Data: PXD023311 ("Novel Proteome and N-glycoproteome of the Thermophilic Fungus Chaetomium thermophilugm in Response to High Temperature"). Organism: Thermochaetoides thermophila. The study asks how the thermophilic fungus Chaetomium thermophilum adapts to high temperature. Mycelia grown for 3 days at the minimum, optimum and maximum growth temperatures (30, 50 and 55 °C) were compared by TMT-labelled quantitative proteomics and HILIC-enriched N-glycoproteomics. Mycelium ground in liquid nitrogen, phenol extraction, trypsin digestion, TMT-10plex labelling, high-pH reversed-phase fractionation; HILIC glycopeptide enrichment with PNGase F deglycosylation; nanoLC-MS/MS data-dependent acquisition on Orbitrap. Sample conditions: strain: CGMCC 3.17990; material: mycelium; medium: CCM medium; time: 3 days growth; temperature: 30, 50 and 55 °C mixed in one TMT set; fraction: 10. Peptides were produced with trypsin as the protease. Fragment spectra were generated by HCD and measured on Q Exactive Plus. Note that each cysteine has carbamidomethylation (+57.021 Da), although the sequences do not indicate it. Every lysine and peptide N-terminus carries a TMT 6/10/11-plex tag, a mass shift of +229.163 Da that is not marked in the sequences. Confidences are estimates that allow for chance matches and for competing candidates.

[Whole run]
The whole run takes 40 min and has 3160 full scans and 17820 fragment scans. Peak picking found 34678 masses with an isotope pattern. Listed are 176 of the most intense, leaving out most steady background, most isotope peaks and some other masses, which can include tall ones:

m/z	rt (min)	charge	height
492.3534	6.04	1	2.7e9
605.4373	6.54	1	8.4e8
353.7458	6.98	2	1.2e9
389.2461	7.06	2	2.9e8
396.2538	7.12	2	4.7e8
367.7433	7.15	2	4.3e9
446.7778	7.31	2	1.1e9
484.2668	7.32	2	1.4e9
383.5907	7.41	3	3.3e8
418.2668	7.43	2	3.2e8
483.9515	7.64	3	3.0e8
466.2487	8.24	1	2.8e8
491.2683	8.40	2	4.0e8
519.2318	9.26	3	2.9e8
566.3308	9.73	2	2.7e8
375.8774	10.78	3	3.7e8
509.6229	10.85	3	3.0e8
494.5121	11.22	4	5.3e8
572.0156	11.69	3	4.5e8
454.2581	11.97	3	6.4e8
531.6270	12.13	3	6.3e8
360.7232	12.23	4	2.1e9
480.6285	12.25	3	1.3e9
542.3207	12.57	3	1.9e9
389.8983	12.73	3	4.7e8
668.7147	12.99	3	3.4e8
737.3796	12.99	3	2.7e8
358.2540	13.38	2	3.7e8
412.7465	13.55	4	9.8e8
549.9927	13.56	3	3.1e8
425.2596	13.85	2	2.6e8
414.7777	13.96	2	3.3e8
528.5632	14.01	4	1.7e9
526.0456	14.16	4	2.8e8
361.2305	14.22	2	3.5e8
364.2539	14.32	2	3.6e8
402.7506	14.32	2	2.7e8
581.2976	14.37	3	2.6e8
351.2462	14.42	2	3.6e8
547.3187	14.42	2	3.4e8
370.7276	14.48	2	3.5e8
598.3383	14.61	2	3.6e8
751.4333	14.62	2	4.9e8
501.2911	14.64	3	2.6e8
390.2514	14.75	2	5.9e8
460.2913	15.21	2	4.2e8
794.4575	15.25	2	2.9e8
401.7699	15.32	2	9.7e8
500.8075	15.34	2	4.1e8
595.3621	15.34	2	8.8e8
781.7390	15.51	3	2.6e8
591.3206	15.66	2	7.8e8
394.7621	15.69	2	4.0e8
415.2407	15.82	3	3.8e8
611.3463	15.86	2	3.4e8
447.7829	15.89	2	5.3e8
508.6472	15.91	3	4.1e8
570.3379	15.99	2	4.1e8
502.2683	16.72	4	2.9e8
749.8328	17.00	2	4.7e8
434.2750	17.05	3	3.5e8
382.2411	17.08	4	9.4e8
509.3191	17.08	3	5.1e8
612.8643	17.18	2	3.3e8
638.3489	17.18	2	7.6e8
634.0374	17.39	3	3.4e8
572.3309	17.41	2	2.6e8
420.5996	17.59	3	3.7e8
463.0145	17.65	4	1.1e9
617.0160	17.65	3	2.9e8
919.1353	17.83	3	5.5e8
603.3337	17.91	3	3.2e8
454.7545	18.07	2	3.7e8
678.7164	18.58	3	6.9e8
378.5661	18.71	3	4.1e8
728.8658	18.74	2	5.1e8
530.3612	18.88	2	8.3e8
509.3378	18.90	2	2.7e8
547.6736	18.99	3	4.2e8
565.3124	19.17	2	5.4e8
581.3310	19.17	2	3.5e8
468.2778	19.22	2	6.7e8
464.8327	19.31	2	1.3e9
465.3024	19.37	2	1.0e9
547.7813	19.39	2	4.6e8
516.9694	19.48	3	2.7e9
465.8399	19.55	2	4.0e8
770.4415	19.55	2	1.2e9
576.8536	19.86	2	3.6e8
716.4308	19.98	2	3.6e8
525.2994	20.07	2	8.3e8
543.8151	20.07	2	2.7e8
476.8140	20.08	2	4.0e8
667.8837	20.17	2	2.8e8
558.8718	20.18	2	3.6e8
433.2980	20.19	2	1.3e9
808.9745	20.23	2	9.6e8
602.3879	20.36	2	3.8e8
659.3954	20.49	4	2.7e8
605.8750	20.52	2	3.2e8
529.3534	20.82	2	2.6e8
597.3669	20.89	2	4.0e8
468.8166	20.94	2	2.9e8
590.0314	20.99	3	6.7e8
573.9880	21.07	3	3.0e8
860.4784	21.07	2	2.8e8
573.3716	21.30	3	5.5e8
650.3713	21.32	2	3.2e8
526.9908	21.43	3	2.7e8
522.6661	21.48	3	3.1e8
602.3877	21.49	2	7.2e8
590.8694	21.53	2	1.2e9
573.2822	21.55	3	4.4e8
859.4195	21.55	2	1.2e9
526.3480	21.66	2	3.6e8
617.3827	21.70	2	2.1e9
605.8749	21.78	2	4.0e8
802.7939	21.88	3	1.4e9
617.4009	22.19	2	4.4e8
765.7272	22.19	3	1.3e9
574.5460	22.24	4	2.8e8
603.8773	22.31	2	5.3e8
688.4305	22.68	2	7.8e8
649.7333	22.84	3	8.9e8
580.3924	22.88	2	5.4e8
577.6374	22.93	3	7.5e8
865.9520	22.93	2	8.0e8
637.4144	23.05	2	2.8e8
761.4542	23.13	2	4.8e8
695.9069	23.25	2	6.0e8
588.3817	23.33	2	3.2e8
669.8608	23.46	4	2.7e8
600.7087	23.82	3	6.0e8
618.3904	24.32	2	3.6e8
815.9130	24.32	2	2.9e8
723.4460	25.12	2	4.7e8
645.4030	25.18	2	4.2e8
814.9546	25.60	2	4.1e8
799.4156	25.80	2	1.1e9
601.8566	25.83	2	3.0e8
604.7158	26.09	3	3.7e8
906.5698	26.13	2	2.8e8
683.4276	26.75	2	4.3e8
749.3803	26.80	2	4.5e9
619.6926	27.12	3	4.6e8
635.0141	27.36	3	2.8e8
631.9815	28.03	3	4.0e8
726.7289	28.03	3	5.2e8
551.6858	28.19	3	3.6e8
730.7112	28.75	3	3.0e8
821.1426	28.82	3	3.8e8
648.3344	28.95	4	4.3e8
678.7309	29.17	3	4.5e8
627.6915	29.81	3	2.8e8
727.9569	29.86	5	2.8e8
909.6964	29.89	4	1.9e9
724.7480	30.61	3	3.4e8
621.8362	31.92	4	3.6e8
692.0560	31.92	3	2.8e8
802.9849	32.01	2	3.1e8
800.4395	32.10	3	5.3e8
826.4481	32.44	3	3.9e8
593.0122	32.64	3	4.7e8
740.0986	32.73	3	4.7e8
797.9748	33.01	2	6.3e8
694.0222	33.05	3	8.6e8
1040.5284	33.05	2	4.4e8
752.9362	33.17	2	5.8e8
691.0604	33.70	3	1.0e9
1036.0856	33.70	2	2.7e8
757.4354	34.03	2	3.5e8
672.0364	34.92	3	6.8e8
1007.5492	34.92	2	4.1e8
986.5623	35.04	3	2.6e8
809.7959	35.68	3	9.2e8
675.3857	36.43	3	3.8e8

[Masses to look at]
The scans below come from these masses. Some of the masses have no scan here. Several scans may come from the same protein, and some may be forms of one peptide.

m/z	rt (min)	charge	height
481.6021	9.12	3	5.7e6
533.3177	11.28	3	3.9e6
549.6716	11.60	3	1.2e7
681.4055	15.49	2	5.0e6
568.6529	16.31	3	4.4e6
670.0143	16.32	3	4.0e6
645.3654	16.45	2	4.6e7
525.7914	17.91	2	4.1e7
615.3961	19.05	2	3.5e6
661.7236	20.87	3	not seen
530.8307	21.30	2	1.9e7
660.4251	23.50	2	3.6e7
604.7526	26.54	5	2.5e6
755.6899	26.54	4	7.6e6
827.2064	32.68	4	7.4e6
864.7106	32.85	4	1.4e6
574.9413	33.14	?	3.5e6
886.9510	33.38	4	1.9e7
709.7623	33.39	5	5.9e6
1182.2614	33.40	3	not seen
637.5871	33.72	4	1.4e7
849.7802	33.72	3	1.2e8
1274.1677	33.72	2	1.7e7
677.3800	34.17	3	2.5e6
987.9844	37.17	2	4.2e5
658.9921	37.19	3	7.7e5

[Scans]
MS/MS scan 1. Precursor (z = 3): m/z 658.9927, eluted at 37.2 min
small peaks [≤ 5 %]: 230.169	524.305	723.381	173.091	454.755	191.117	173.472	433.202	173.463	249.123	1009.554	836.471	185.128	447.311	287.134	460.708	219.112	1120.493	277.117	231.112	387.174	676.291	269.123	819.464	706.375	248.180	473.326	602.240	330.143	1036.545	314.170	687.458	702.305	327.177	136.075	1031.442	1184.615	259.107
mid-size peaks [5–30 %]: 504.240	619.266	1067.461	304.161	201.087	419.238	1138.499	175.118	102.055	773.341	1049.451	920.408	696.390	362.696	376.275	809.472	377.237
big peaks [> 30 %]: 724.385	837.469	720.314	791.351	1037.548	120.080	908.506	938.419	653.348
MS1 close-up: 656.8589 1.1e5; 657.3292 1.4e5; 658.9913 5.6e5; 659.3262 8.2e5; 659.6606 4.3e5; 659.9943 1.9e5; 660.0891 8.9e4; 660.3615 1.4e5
Peak annotations:
102.055	imm. E
120.080	imm. F
173.091	int(AT)
175.118	y1
185.128	int(AL)
191.117	int(FA-CO)
201.087	int(EA)
219.112	int(FA)
230.169	whole tag
249.123	int(FE-CO)
259.107	int(FE-H2O)
277.117	int(FE)
287.134	y2-NH3
304.161	y2
314.170	int(EAL)
377.237	b1
387.174	y7-H2O(2+)
433.202	y3
460.708	y8-H2O(2+)
504.240	y4
524.305	b2
602.240	y5-NH3
619.266	y5
653.348	b3
696.390	a4
702.305	y6-H2O
706.375	b4-H2O
720.314	y6
724.385	b4
773.341	y7-H2O
791.351	y7
809.472	a5
819.464	b5-H2O
837.469	b5
908.506	b6
920.408	y8-H2O
938.419	y8
1009.554	a7
1037.548	b7
1049.451	y9-H2O
1067.461	y9
1120.493	y10-H2O
1138.499	y10
1184.615	b8
Peptide: FFEALAEFATDAEER (prob. 0.99)
Protein: Sulfite reductase [NADPH] flavoprotein component-like protein (CTHT_0043350, G0S8T8, Chaetomium thermophilum)

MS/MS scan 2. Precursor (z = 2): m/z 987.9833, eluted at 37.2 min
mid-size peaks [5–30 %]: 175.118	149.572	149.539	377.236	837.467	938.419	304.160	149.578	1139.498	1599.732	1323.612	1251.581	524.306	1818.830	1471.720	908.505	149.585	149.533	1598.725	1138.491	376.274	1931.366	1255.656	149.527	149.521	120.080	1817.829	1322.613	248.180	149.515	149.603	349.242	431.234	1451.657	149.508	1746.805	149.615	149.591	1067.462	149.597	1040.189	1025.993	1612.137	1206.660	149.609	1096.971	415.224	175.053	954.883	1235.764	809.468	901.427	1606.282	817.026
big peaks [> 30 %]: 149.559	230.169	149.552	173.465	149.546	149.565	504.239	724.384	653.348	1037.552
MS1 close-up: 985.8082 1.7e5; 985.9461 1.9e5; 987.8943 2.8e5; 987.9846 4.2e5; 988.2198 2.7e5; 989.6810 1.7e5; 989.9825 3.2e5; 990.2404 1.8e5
The same neutral mass as scan 1, in a different charge state and at about the same time. Shared peaks include scan 1's b6, b7, y1, y2, y4, y8, y9 and y10.
Peak annotations:
120.080	imm. F
175.118	y1
230.169	whole tag
304.160	y2
349.242	a1
377.236	b1
504.239	y4
524.306	b2
653.348	b3
724.384	b4
809.468	a5
837.467	b5
908.505	b6
938.419	y8
1037.552	b7
1067.462	y9
1138.491	y10
1139.498	y10 M+1
1251.581	y11
1255.656	b9
1322.613	y12
1323.612	y12 M+1
1451.657	y13
1471.720	b11
1598.725	y14
1599.732	y14 M+1
Peptide: FFEALAEFATDAEER (prob. 0.99)
Protein: Sulfite reductase [NADPH] flavoprotein component-like protein (CTHT_0043350, G0S8T8, Chaetomium thermophilum)

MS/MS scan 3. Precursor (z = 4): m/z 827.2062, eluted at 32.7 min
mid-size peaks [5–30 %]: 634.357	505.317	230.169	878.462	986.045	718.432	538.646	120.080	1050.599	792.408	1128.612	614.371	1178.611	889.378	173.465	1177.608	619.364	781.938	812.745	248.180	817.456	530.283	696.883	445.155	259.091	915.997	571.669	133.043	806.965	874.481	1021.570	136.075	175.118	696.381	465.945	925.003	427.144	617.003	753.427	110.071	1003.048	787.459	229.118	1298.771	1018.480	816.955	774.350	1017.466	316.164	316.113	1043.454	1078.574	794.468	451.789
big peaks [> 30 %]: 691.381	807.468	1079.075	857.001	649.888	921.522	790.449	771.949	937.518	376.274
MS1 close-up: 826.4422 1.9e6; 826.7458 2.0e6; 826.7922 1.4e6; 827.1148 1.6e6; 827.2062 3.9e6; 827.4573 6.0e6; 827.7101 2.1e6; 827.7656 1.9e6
Peak annotations:
120.080	imm. F
229.118	int(VE)
230.169	whole tag
259.091	int(EE)
316.113	int(EAD)
316.164	int(APF)
376.274	y1
445.155	int(EEAD)
451.789	b4(2+)
505.317	y2
614.371	b7(2+)
634.357	y3
649.888	b8(2+)
691.381	y4
771.949	b10(2+)
790.449	y5
807.468	b11(2+)
857.001	b12(2+)
921.522	b13(2+)
937.518	y6
986.045	b14(2+)
1021.570	b15(2+)
1050.599	y7
1079.075	b16(2+)
1128.612	b17(2+)
1298.771	b8
Peptide: VSEKPVEAPFAVEEADVIFVGEEK (prob. 0.99)
Protein: Sulfite reductase [NADPH] flavoprotein component-like protein (CTHT_0043350, G0S8T8, Chaetomium thermophilum)

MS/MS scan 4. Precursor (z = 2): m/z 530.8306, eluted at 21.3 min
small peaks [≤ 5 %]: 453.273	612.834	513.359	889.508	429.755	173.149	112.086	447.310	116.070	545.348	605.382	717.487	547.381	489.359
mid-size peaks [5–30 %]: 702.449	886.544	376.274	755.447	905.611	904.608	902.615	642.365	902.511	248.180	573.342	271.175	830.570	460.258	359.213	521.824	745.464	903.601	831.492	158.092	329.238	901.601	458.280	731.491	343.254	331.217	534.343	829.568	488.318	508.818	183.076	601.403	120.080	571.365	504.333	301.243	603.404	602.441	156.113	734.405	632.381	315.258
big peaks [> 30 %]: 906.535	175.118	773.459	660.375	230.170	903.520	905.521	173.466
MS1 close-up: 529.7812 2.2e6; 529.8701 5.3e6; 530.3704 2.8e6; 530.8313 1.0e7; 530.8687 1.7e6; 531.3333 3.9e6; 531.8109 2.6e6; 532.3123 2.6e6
Peak annotations:
112.086	imm. R-NH3
158.092	y1-NH3
175.118	y1
230.170	whole tag
271.175	y2-NH3
331.217	a1
359.213	b1
460.258	b2
488.318	y4
521.824	precursor-H2O(2+)
545.348	a3
573.342	b3
601.403	y5
632.381	a4
642.365	b4-H2O
660.375	b4
702.449	y6
745.464	a5
755.447	b5-H2O
773.459	b5
886.544	b6
Peptide: ETISILR (prob. 0.55) or ETISLLR (prob. 0.40)
Protein: Putative heat shock protein (CTHT_0022720, G0S4G4, Chaetomium thermophilum)

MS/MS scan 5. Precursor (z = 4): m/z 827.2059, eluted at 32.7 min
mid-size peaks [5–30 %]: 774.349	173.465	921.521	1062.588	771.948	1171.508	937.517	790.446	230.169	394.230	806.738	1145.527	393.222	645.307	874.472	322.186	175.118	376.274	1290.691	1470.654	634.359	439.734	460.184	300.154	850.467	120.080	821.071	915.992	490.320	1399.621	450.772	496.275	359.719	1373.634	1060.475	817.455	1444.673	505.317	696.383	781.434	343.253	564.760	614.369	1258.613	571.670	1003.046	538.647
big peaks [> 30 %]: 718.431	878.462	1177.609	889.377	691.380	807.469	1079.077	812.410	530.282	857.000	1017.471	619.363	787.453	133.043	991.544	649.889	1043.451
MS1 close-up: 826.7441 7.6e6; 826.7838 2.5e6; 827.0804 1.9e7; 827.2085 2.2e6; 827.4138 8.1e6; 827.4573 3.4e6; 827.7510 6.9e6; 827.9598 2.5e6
Same precursor as scan 3 and at about the same time. Recurring here: scan 3's b13(2+), b16(2+), y1, y2, y3, y4, y5 and y6.
Peak annotations:
120.080	imm. F
230.169	whole tag
300.154	int(VEA)
376.274	y1
505.317	y2
614.369	b7(2+)
634.359	y3
649.889	b8(2+)
691.380	y4
771.948	b10(2+)
790.446	y5
807.469	b11(2+)
857.000	b12(2+)
921.521	b13(2+)
937.517	y6
1079.077	b16(2+)
Peptide: VSEKPVEAPFAVEEADVIFVGEEK (prob. 0.99)
Protein: Sulfite reductase [NADPH] flavoprotein component-like protein (CTHT_0043350, G0S8T8, Chaetomium thermophilum)

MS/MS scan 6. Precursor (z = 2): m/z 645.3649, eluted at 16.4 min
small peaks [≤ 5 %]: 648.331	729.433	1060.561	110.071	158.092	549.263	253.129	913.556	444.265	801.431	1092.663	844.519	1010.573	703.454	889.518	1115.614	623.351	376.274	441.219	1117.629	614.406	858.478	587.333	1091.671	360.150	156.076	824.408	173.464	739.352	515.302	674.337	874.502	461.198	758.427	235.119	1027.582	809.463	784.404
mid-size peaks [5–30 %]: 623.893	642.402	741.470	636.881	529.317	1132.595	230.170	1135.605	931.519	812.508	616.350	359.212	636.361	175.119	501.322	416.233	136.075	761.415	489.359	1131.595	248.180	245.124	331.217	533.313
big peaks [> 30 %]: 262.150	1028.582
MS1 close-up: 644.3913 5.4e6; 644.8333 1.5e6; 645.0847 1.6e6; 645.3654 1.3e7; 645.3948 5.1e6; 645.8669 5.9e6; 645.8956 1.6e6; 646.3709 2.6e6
Peak annotations:
158.092	y1-NH3
175.119	y1
230.170	whole tag
245.124	y2-NH3
262.150	y2
331.217	a1
359.212	b1
360.150	y3-NH3
416.233	b2
461.198	y4-NH3
501.322	a3
529.317	b3
549.263	y5
614.406	a4
636.361	precursor-H2O(2+)
642.402	b4
648.331	y6
741.470	b5
761.415	y7
812.508	b6
874.502	y8
913.556	b7
931.519	y9
1010.573	b8-H2O
1028.582	b8
1115.614	b9
Peptide: EGIIVATDSR (prob. 0.99)
Protein: Proteasome subunit beta (CTHT_0059780, G0SEU9, Chaetomium thermophilum)

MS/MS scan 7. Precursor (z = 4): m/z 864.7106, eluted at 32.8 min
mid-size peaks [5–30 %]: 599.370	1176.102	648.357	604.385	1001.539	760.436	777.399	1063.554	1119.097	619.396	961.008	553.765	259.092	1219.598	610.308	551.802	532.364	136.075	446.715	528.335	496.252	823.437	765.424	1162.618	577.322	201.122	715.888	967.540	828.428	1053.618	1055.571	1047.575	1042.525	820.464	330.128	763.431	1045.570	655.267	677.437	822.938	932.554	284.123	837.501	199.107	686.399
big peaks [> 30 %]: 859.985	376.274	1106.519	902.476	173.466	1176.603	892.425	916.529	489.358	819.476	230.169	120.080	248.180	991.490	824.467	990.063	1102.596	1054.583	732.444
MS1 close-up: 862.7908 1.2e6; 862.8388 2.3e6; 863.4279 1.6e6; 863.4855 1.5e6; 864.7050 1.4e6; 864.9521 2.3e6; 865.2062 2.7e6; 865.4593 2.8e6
Peak annotations:
120.080	imm. F
201.122	int(SL)
230.169	whole tag
259.092	int(EE)
330.128	int(DVD)
376.274	y1
489.358	y2
577.322	b3
604.385	y3
648.357	b4
732.444	y5
760.436	y10(2+)
777.399	b5
819.476	y6
824.467	y11(2+)
828.428	b6-CH4SO
859.985	y12(2+)
892.425	b6
916.529	y13(2+)
932.554	y7
990.063	y14(2+)
991.490	b7
1042.525	b8-CH4SO
1045.570	y15-H2O(2+)
1047.575	y8
1054.583	y15(2+)
1106.519	b8
1119.097	y16(2+)
1162.618	y9
1219.598	b9
Peptide: M(ox)SLAEDVDLEEFIAQKDDLSGADIK (prob. 0.90)
Protein: 26S proteasome regulatory subunit 4 homolog (CTHT_0068820, G0SH60, Chaetomium thermophilum)

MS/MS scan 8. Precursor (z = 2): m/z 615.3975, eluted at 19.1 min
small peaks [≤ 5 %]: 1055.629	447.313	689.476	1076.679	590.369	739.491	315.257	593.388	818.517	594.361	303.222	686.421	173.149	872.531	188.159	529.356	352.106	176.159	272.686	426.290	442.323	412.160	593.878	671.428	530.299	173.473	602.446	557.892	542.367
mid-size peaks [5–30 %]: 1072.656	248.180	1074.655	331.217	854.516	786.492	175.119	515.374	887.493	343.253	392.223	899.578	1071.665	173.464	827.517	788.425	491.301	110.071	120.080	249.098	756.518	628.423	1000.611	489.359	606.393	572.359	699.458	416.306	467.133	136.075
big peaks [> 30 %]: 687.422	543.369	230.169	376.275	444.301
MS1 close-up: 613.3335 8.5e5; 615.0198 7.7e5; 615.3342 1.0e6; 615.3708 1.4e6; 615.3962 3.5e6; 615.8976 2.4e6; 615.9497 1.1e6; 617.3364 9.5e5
Peak annotations:
230.169	whole tag
303.222	a1
331.217	b1
376.275	y1
416.306	a2
426.290	b2-H2O
444.301	b2
491.301	y2
515.374	a3
543.369	b3
572.359	y3-H2O
590.369	y3
606.393	precursor-H2O(2+)
687.422	y4
739.491	b5
786.492	y5
854.516	b6
899.578	y6
Peptide: TLVPVDK (prob. 0.95)
Protein: Uncharacterized protein (CTHT_0007400, G0RYP3, Chaetomium thermophilum)
Probably mixed in: LVSVAQVER [z=2] - y1 175.119, b2 442.323, b3 529.356, b4 628.423, b5 699.458, y7 788.425, b6 827.517, y8 887.493, b8 1055.629

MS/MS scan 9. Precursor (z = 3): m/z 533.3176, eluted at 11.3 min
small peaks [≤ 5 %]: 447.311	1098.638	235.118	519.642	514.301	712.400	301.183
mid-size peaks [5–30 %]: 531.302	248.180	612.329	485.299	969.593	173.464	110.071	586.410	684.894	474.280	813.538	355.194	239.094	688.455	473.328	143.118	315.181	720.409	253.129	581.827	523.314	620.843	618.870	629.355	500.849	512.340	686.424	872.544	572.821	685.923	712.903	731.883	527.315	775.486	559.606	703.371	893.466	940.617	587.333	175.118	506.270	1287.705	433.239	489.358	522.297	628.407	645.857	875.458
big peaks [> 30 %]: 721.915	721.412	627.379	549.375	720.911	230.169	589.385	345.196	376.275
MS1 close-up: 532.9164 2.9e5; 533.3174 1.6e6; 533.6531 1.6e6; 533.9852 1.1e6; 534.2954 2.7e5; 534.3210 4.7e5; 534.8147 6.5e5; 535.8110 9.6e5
Peak annotations:
230.169	whole tag
315.181	b3(2+)
345.196	b1
355.194	b4-NH3(2+)
376.275	y1
485.299	y8(2+)
527.315	precursor-H2O(3+)
589.385	y4
612.329	b3-NH3
618.870	y10-NH3(2+)
627.379	y10(2+)
629.355	b3
688.455	y5
775.486	y6
872.544	y7
893.466	b6-NH3
969.593	y8
Peptide: DQRPPSVGGVK (prob. 0.99)
Protein: Elongator complex protein 1 (CTHT_0013680, G0S1I1, Chaetomium thermophilum)

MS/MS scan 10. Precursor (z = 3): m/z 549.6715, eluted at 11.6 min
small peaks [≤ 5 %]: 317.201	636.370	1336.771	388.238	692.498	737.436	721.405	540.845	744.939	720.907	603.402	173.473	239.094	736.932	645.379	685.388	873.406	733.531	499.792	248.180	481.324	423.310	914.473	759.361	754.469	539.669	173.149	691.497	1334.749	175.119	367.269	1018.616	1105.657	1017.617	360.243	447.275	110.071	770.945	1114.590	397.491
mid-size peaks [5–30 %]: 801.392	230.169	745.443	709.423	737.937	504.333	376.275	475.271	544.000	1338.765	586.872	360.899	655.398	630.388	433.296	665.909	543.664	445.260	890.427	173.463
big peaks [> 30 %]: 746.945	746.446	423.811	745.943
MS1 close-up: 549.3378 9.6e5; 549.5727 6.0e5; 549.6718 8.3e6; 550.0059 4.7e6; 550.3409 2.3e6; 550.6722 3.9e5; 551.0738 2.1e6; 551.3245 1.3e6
Peak annotations:
230.169	whole tag
317.201	b1
360.243	a2
367.269	y2(2+)
376.275	y1
388.238	b2
423.811	y3(2+)
447.275	a3
475.271	b3
481.324	y4(2+)
543.664	precursor-H2O(3+)
544.000	precursor-NH3(3+)
586.872	y6(2+)
630.388	y7(2+)
636.370	b8(2+)
665.909	y8(2+)
733.531	y2
801.392	b6
914.473	b7
Peptide: SASPNDIKK (prob. 0.99)
Protein: Uncharacterized protein (CTHT_0026990, G0S6V3, Chaetomium thermophilum)

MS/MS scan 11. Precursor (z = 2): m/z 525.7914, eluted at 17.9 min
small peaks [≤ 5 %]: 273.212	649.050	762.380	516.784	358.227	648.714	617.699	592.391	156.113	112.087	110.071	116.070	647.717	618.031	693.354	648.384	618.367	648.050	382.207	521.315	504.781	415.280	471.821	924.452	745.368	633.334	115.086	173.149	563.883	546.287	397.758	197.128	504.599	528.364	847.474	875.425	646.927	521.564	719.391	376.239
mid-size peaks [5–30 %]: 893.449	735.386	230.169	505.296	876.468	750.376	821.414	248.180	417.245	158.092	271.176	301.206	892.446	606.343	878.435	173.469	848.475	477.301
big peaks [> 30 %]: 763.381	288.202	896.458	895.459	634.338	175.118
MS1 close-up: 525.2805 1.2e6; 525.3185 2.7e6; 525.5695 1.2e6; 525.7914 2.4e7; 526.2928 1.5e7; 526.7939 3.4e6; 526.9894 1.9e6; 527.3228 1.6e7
Peak annotations:
112.087	imm. R-NH3
158.092	y1-NH3
175.118	y1
230.169	whole tag
271.176	y2-NH3
273.212	a1
288.202	y2
301.206	b1
358.227	b2
417.245	y3
477.301	a3
505.296	b3
516.784	precursor-H2O(2+)
546.287	y4
606.343	a4
634.338	b4
693.354	y5
735.386	a5
745.368	b5-H2O
750.376	y6
763.381	b5
848.475	a6
876.468	b6
Peptide: AGFEELR (prob. 0.99)
Protein: Uncharacterized protein (CTHT_0007400, G0RYP3, Chaetomium thermophilum)

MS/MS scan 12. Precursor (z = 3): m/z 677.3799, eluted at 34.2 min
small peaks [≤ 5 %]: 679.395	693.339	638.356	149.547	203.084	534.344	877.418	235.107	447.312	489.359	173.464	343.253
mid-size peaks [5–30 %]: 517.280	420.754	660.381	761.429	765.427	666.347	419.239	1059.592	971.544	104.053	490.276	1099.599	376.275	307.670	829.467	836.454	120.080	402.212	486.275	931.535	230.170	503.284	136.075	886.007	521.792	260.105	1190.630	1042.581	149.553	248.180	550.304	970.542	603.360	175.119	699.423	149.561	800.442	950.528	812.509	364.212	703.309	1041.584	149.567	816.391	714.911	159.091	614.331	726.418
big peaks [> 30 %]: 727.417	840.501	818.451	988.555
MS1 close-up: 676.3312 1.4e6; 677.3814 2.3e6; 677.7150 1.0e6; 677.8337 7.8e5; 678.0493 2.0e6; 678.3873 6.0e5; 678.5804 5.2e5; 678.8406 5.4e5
Peak annotations:
104.053	imm. M
120.080	imm. F
175.119	y1
203.084	int(MA)
230.170	whole tag
260.105	int(MAG)
402.212	y3-NH3
419.239	y3
490.276	y4
517.280	b3
521.792	y11-NH3(2+)
603.360	y5
614.331	b4
660.381	y6
699.423	a5
727.417	b5
761.429	y7
800.442	y8-H2O
812.509	a6
818.451	y8
840.501	b6
931.535	y9
970.542	y10-H2O
971.544	b7
988.555	y10
1041.584	y11-H2O
1042.581	b8
1059.592	y11
1099.599	b9
1190.630	y12
Peptide: DTAPLIMAGLGTGLAPFR (prob. 0.99)
Protein: Sulfite reductase [NADPH] flavoprotein component-like protein (CTHT_0043350, G0S8T8, Chaetomium thermophilum)

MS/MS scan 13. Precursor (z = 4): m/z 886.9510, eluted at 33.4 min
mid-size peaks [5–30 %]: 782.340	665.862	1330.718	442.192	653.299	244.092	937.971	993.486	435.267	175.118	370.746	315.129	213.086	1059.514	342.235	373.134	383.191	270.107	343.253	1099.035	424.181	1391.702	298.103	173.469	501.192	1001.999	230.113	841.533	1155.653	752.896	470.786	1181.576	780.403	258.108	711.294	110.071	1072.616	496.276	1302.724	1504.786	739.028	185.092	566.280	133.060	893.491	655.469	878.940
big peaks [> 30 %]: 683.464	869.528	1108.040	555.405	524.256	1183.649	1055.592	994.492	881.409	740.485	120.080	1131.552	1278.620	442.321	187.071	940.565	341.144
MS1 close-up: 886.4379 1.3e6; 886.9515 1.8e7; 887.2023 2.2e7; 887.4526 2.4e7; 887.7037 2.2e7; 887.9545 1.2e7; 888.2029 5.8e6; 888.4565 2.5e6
Peak annotations:
110.071	imm. H
120.080	imm. F
175.118	y1
185.092	int(PD-CO)
187.071	int(GE)
213.086	int(PD)
230.113	int(QT)
244.092	int(DQ)
258.108	int(GEA)
270.107	int(PGD)
315.129	int(QGE)
341.144	int(PDQ)
343.253	b1
373.134	int(GEAD)
383.191	int(PGDL)
442.192	int(PDQT)
442.321	b2
496.276	int(PGDLI)
524.256	y4
555.405	b3
566.280	y9(2+)
653.299	y5
655.469	a4
683.464	b4
739.028	y19(3+)
740.485	b5
752.896	y12(2+)
782.340	y6
841.533	a6
869.528	b6
878.940	y15-NH3(2+)
881.409	y7
937.971	y16(2+)
940.565	b7
993.486	y17-NH3(2+)
994.492	y8
1001.999	y17(2+)
1055.592	b8
1059.514	y18(2+)
1099.035	y19-H2O(2+)
1108.040	y19(2+)
1131.552	y9
1155.653	a9
1181.576	y20(2+)
1183.649	b9
1278.620	y10
1302.724	a10
1330.718	b10
1391.702	y11
1504.786	y12
Peptide: IVLQGEADQFPDQTPGDLIFHLVEEPHDR (prob. 0.99)
Protein: Uncharacterized protein (CTHT_0026990, G0S6V3, Chaetomium thermophilum)

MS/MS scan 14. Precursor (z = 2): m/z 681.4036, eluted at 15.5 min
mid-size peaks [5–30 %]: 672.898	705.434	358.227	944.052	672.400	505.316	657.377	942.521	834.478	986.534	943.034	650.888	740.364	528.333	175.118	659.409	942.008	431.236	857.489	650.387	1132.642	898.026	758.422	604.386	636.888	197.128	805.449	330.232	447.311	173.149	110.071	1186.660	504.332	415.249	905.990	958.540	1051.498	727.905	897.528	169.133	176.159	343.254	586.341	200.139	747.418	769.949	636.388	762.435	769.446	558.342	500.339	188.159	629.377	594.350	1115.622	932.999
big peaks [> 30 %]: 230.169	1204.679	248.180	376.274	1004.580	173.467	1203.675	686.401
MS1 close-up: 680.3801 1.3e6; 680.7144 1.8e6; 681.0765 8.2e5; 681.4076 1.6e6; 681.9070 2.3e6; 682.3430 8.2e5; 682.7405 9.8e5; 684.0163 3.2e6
Peak annotations:
230.169	whole tag
330.232	a1
358.227	b1
376.274	y1
415.249	b2
500.339	a3
505.316	y2
528.333	b3
604.386	y3
629.377	a4
657.377	b4
672.400	precursor-H2O(2+)
672.898	precursor-H2O(2+) M+1
705.434	y4
758.422	b5
834.478	y5
857.489	b6
958.540	a7
986.534	b7
1004.580	y7
Peptide: QGLETVEK (prob. 0.99)
Protein: Uncharacterized protein (CTHT_0007400, G0RYP3, Chaetomium thermophilum)

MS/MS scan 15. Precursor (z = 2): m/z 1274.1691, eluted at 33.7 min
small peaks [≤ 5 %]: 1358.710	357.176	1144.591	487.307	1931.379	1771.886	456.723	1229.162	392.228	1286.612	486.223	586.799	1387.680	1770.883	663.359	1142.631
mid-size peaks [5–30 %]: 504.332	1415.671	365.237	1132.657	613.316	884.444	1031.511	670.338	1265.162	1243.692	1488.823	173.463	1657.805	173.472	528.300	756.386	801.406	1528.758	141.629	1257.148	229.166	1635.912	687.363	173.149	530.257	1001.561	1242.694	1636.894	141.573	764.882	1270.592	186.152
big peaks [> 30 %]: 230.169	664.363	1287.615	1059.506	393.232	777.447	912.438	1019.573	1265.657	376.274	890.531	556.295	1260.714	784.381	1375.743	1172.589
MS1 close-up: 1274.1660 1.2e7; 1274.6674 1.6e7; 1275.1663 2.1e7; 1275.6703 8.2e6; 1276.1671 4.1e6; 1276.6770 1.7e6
Peak annotations:
230.169	whole tag
357.176	int(IDQ)
365.237	a1
376.274	y1
393.232	b1
487.307	y2-NH3
504.332	y2
528.300	a2
556.295	b2
613.316	b3
664.363	y3
670.338	b4
756.386	a5
777.447	y4
784.381	b5
884.444	a6
890.531	y5
912.438	b6
1001.561	y6-H2O
1019.573	y6
1031.511	a7
1059.506	b7
1132.657	y7
1144.591	a8
1172.589	b8
1242.694	y8-H2O
1243.692	y8-NH3
1260.714	y8
1265.162	precursor-H2O(2+)
1265.657	precursor-NH3(2+)
1270.592	b9-NH3
1287.615	b9
1358.710	y9-NH3
1375.743	y9
1387.680	a10
1415.671	b10
1488.823	y10
1528.758	b11
1657.805	b12
1770.883	b13
1771.886	b13 M+1
Peptide: YYGGNQFIDQIELLCQK (prob. 0.99)
Protein: Serine hydroxymethyltransferase (CTHT_0016310, G0S282, Chaetomium thermophilum)

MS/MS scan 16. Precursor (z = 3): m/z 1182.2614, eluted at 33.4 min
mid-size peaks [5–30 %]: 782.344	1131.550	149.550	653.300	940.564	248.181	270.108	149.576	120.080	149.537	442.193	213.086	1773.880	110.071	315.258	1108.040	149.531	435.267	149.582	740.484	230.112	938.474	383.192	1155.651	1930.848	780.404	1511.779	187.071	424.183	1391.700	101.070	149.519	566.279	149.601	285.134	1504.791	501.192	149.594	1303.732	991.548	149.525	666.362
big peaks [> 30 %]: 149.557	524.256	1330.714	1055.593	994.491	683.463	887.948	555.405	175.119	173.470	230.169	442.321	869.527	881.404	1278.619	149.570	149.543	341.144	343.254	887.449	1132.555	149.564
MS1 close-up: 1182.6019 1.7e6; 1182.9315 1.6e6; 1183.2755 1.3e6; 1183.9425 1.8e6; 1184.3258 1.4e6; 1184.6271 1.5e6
The same neutral mass as scan 13, at another charge and at about the same time. The peaks in common include scan 13's y7, y8, y9, y9(2+), y10, y11, y12 and y19(2+).
Peak annotations:
101.070	imm. Q
110.071	imm. H
120.080	imm. F
175.119	y1
187.071	int(GE)
213.086	int(PD)
230.112	int(QT)
230.169	whole tag
270.108	int(PGD)
285.134	int(FH)
315.258	a1
341.144	int(PDQ)
343.254	b1
383.192	int(PGDL)
442.193	int(PDQT)
442.321	b2
524.256	y4
555.405	b3
566.279	y9(2+)
653.300	y5
683.463	b4
740.484	b5
782.344	y6
869.527	b6
881.404	y7
887.449	y15(2+)
887.948	y15(2+) M+1
940.564	b7
994.491	y8
1055.593	b8
1108.040	y19(2+)
1131.550	y9
1132.555	y9 M+1
1278.619	y10
1330.714	b10
1391.700	y11
1504.791	y12
1773.880	y15
Peptide: IVLQGEADQFPDQTPGDLIFHLVEEPHDR (prob. 0.99)
Protein: Uncharacterized protein (CTHT_0026990, G0S6V3, Chaetomium thermophilum)

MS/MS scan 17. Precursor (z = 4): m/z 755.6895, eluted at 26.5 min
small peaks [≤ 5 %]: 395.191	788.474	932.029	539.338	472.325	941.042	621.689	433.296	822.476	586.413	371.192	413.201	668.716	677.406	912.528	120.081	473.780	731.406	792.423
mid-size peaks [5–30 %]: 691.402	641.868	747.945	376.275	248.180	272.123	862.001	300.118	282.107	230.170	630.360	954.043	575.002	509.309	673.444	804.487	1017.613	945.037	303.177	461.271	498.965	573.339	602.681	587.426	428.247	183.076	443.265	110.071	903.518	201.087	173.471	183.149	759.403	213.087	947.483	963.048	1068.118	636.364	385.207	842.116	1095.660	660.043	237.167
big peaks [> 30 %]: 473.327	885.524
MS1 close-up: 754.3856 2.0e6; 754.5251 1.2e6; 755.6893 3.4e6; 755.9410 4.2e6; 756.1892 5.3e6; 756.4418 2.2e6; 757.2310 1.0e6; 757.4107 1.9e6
Peak annotations:
110.071	imm. H
120.081	imm. F
213.087	int(PD)
230.170	whole tag
237.167	y2(2+)
282.107	int(PDS-H2O)
300.118	int(PDS)
376.275	y1
413.201	int(LPDS)
428.247	b7(3+)
443.265	y6(2+)
461.271	b8(3+)
473.327	y2
498.965	b9(3+)
509.309	b5(2+)
573.339	b6(2+)
575.002	b11(3+)
586.413	y3
587.426	b1
641.868	b7(2+)
673.444	y4
691.402	b8(2+)
747.945	b9(2+)
788.474	y5
804.487	b10(2+)
862.001	b11(2+)
885.524	y6
903.518	b12-H2O(2+)
912.528	b12(2+)
954.043	b13-H2O(2+)
963.048	b13(2+)
1017.613	b5
1068.118	b15(2+)
1095.660	y8
Peptide: KPAFN(deam)QHVLLDTTPLPDSIPK (prob. 0.95)
Protein: NADH-ubiquinone oxidoreductase (CTHT_0010950, G0S0R3, Chaetomium thermophilum)

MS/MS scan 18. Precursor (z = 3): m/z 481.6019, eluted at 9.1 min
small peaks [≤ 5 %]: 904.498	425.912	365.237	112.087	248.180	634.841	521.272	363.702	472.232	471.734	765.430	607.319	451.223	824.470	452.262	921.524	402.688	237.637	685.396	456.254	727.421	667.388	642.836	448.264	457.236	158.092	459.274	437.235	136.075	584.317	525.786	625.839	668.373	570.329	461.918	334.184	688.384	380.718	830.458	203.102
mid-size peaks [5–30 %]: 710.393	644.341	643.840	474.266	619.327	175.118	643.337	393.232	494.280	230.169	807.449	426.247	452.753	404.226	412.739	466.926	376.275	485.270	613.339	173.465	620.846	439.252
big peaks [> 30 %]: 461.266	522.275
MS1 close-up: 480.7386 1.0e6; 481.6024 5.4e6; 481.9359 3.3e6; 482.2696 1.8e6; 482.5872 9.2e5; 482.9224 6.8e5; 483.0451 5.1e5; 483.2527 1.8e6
Peak annotations:
112.087	imm. R-NH3
136.075	imm. Y
158.092	y1-NH3
175.118	y1
203.102	int(TT)
230.169	whole tag
237.637	y4(2+)
365.237	a1
393.232	b1
404.226	y7-NH3(2+)
412.739	y7(2+)
448.264	int(PPPR)
452.262	y8-H2O(2+)
452.753	y8-NH3(2+)
456.254	y4-H2O
457.236	y4-NH3
461.266	y8(2+)
474.266	y4
485.270	b6(2+)
494.280	a2
522.275	b2
525.786	y9(2+)
584.317	b8(2+)
613.339	y5-NH3
619.327	b3
625.839	b9-H2O(2+)
634.841	b9(2+)
710.393	y6-NH3
727.421	y6
807.449	y7-NH3
824.470	y7
904.498	y8-NH3
921.524	y8
Peptide: YEPPPRPTTR (prob. 0.99)
Protein: 26S proteasome regulatory subunit 4 homolog (CTHT_0068820, G0SH60, Chaetomium thermophilum)

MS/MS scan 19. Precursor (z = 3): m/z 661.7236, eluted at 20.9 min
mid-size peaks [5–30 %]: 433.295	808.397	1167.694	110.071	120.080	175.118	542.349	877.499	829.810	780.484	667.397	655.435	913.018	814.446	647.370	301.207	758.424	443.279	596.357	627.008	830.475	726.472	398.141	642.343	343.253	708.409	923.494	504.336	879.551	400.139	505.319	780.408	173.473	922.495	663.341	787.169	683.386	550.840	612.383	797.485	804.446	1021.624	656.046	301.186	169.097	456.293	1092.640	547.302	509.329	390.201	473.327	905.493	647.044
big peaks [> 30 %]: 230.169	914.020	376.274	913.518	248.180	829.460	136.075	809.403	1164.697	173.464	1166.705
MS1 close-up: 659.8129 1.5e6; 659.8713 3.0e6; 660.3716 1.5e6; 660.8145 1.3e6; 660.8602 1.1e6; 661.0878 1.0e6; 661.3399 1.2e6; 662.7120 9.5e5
Peak annotations:
136.075	imm. Y
230.169	whole tag
376.274	y1
390.201	b1
505.319	y2
656.046	precursor-NH3(3+)
683.386	b7(2+)
797.485	y9(2+)
804.446	b9(2+)
Peptide: CVYENLKLEK (prob. 0.90)
Protein: NADH-ubiquinone oxidoreductase (CTHT_0010950, G0S0R3, Chaetomium thermophilum)
Probably mixed in: AAAVLAYGK [z=2] - y2 433.295, b3 443.279, b4 542.349, y3 596.357, b5 655.435, y4 667.397, b6 726.472, y5 780.484, y6 879.551, y8 1021.624

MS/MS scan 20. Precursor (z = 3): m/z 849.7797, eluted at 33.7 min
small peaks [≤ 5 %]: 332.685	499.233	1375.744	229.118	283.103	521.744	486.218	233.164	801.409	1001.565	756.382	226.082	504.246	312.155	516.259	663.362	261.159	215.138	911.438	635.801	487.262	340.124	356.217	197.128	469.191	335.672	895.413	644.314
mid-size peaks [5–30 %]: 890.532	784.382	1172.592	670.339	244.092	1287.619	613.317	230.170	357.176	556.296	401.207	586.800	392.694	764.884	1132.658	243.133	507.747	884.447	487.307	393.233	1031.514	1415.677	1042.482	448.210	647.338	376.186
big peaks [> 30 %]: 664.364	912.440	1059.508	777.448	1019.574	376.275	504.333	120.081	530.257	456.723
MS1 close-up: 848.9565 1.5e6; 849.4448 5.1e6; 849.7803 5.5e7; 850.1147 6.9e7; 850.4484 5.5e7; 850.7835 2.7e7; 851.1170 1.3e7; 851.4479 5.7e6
Same neutral mass as scan 15, at another charge and at about the same time. The peaks in common include scan 15's y1, y2, y3, y4, y5, y6, y7 and y9.
Peak annotations:
120.081	imm. F
215.138	int(IE-CO)
229.118	int(ID)
230.170	whole tag
233.164	int(FI-CO)
243.133	int(IE)
244.092	int(DQ)
261.159	int(FI)
332.685	y3(2+)
356.217	int(IEL)
357.176	int(IDQ)
376.186	int(FID)
376.275	y1
393.233	b1
486.218	int(DQIE)
487.307	y2-NH3
504.246	int(QFID)
504.333	y2
556.296	b2
613.317	b3
647.338	y3-NH3
664.364	y3
670.339	b4
756.382	a5
777.448	y4
784.382	b5
884.447	a6
890.532	y5
895.413	b6-NH3
912.440	b6
1001.565	y6-H2O
1019.574	y6
1031.514	a7
1042.482	b7-NH3
1059.508	b7
1132.658	y7
1172.592	b8
1287.619	b9
1375.744	y9
1415.677	b10
Peptide: YYGGNQFIDQIELLCQK (prob. 0.99)
Protein: Serine hydroxymethyltransferase (CTHT_0016310, G0S282, Chaetomium thermophilum)

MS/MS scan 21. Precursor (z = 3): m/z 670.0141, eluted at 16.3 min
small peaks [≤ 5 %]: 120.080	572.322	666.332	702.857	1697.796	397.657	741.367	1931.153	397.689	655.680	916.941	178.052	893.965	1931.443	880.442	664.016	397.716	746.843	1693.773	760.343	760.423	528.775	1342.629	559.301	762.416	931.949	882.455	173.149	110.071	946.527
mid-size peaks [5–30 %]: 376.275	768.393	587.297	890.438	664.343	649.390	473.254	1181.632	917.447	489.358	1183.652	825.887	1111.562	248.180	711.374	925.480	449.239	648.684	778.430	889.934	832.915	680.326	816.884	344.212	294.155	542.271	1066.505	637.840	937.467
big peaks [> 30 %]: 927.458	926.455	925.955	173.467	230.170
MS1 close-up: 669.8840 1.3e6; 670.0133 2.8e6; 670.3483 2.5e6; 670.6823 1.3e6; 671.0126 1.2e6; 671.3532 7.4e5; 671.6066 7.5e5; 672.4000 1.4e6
Peak annotations:
120.080	imm. F
230.170	whole tag
344.212	b1
376.275	y1
449.239	b6(2+)
473.254	b2
489.358	y2
542.271	b8(2+)
559.301	a3
587.297	b3
649.390	y3
664.016	precursor-H2O(3+)
664.343	precursor-NH3(3+)
680.326	b10(2+)
702.857	y10-NH3(2+)
711.374	y10(2+)
741.367	b5
760.343	b11(2+)
760.423	y4-H2O
768.393	y11(2+)
778.430	y4
816.884	b12(2+)
832.915	y12(2+)
880.442	b6-NH3
937.467	b7-NH3
1066.505	b8-NH3
1111.562	y7
1342.629	b10-NH3
Peptide: NENPGRGEFECLK (prob. 0.99)
Protein: NADH-ubiquinone oxidoreductase (CTHT_0010950, G0S0R3, Chaetomium thermophilum)

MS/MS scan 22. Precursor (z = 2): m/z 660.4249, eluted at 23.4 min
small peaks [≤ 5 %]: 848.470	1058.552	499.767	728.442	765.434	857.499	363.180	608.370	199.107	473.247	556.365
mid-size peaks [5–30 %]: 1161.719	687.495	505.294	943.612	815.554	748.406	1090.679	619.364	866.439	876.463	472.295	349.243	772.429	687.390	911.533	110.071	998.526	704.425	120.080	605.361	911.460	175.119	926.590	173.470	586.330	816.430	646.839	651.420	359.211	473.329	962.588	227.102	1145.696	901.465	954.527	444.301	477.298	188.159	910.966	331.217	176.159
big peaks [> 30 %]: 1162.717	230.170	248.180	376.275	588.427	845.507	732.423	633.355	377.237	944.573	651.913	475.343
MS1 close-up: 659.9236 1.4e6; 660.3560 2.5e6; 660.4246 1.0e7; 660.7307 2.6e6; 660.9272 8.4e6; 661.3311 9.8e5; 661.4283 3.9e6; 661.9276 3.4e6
Peak annotations:
120.080	imm. F
230.170	whole tag
349.243	a1
376.275	y1
377.237	b1
475.343	y2
477.298	a2
505.294	b2
588.427	y3
605.361	a3
633.355	b3
651.420	precursor-H2O(2+)
651.913	precursor-NH3(2+)
687.495	y4
704.425	a4
732.423	b4
815.554	y5
845.507	b5
926.590	y6-NH3
943.612	y6
944.573	b6
Peptide: FQQVLVK (prob. 0.99)
Protein: Putative heat shock protein (CTHT_0022720, G0S4G4, Chaetomium thermophilum)

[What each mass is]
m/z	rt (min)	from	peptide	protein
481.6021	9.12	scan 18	YEPPPRPTTR	26S proteasome regulatory subunit 4 homolog (G0SH60)
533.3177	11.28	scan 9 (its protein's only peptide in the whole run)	DQRPPSVGGVK	Elongator complex protein 1 (G0S1I1) (rests on one peptide)
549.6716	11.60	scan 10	SASPNDIKK	Uncharacterized protein (G0S6V3)
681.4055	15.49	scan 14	QGLETVEK	Uncharacterized protein (G0RYP3)
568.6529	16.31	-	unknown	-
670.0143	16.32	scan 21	NENPGRGEFECLK	NADH-ubiquinone oxidoreductase (G0S0R3)
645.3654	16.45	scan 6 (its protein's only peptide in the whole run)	EGIIVATDSR	Proteasome subunit beta (G0SEU9) (rests on one peptide)
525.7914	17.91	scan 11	AGFEELR	Uncharacterized protein (G0RYP3)
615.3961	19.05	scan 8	TLVPVDK	Uncharacterized protein (G0RYP3)
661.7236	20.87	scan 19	CVYENLKLEK	NADH-ubiquinone oxidoreductase (G0S0R3)
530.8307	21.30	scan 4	ETISILR (I or L uncertain)	Putative heat shock protein (G0S4G4)
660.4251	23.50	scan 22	FQQVLVK	Putative heat shock protein (G0S4G4)
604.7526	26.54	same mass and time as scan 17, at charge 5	KPAFN(deam)QHVLLDTTPLPDSIPK	NADH-ubiquinone oxidoreductase (G0S0R3)
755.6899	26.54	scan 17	KPAFN(deam)QHVLLDTTPLPDSIPK	NADH-ubiquinone oxidoreductase (G0S0R3)
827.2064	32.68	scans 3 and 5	VSEKPVEAPFAVEEADVIFVGEEK	Sulfite reductase [NADPH] flavoprotein component-like protein (G0S8T8)
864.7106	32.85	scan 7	M(ox)SLAEDVDLEEFIAQKDDLSGADIK	26S proteasome regulatory subunit 4 homolog (G0SH60)
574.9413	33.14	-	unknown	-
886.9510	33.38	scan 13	IVLQGEADQFPDQTPGDLIFHLVEEPHDR	Uncharacterized protein (G0S6V3)
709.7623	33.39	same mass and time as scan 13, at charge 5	IVLQGEADQFPDQTPGDLIFHLVEEPHDR	Uncharacterized protein (G0S6V3)
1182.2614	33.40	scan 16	IVLQGEADQFPDQTPGDLIFHLVEEPHDR	Uncharacterized protein (G0S6V3)
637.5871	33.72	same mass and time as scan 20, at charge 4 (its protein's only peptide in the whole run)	YYGGNQFIDQIELLCQK	Serine hydroxymethyltransferase (G0S282) (rests on one peptide)
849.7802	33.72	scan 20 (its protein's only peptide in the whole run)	YYGGNQFIDQIELLCQK	Serine hydroxymethyltransferase (G0S282) (rests on one peptide)
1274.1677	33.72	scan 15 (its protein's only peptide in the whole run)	YYGGNQFIDQIELLCQK	Serine hydroxymethyltransferase (G0S282) (rests on one peptide)
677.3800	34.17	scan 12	DTAPLIMAGLGTGLAPFR	Sulfite reductase [NADPH] flavoprotein component-like protein (G0S8T8)
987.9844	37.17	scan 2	FFEALAEFATDAEER	Sulfite reductase [NADPH] flavoprotein component-like protein (G0S8T8)
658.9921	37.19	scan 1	FFEALAEFATDAEER	Sulfite reductase [NADPH] flavoprotein component-like protein (G0S8T8)

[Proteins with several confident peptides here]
- Scans 1, 2, 3, 5 and 12: 3 peptides of Sulfite reductase [NADPH] flavoprotein component-like protein (CTHT_0043350, G0S8T8, Chaetomium thermophilum). These scans cover residues 449-472, 744-758 and 875-892 of its 1530 residues.
- Scans 4 and 22: 2 peptides of Putative heat shock protein (CTHT_0022720, G0S4G4, Chaetomium thermophilum). These scans cover residues 351-357 and 363-369 of its 926 residues.
- Scans 7 and 18: 2 peptides of 26S proteasome regulatory subunit 4 homolog (CTHT_0068820, G0SH60, Chaetomium thermophilum). These scans cover residues 27-36 and 391-415 of its 459 residues.
- Scans 8, 11 and 14: 3 peptides of Uncharacterized protein (CTHT_0007400, G0RYP3, Chaetomium thermophilum). These scans cover residues 1037-1044, 1345-1351 and 1550-1556 of its 2563 residues.
- Scans 10, 13 and 16: 2 peptides of Uncharacterized protein (CTHT_0026990, G0S6V3, Chaetomium thermophilum). These scans cover residues 18-26 and 240-268 of its 422 residues.
- Scans 17, 19 and 21: 3 peptides of NADH-ubiquinone oxidoreductase (CTHT_0010950, G0S0R3, Chaetomium thermophilum). These scans cover residues 5-25, 59-71 and 122-131 of its 186 residues.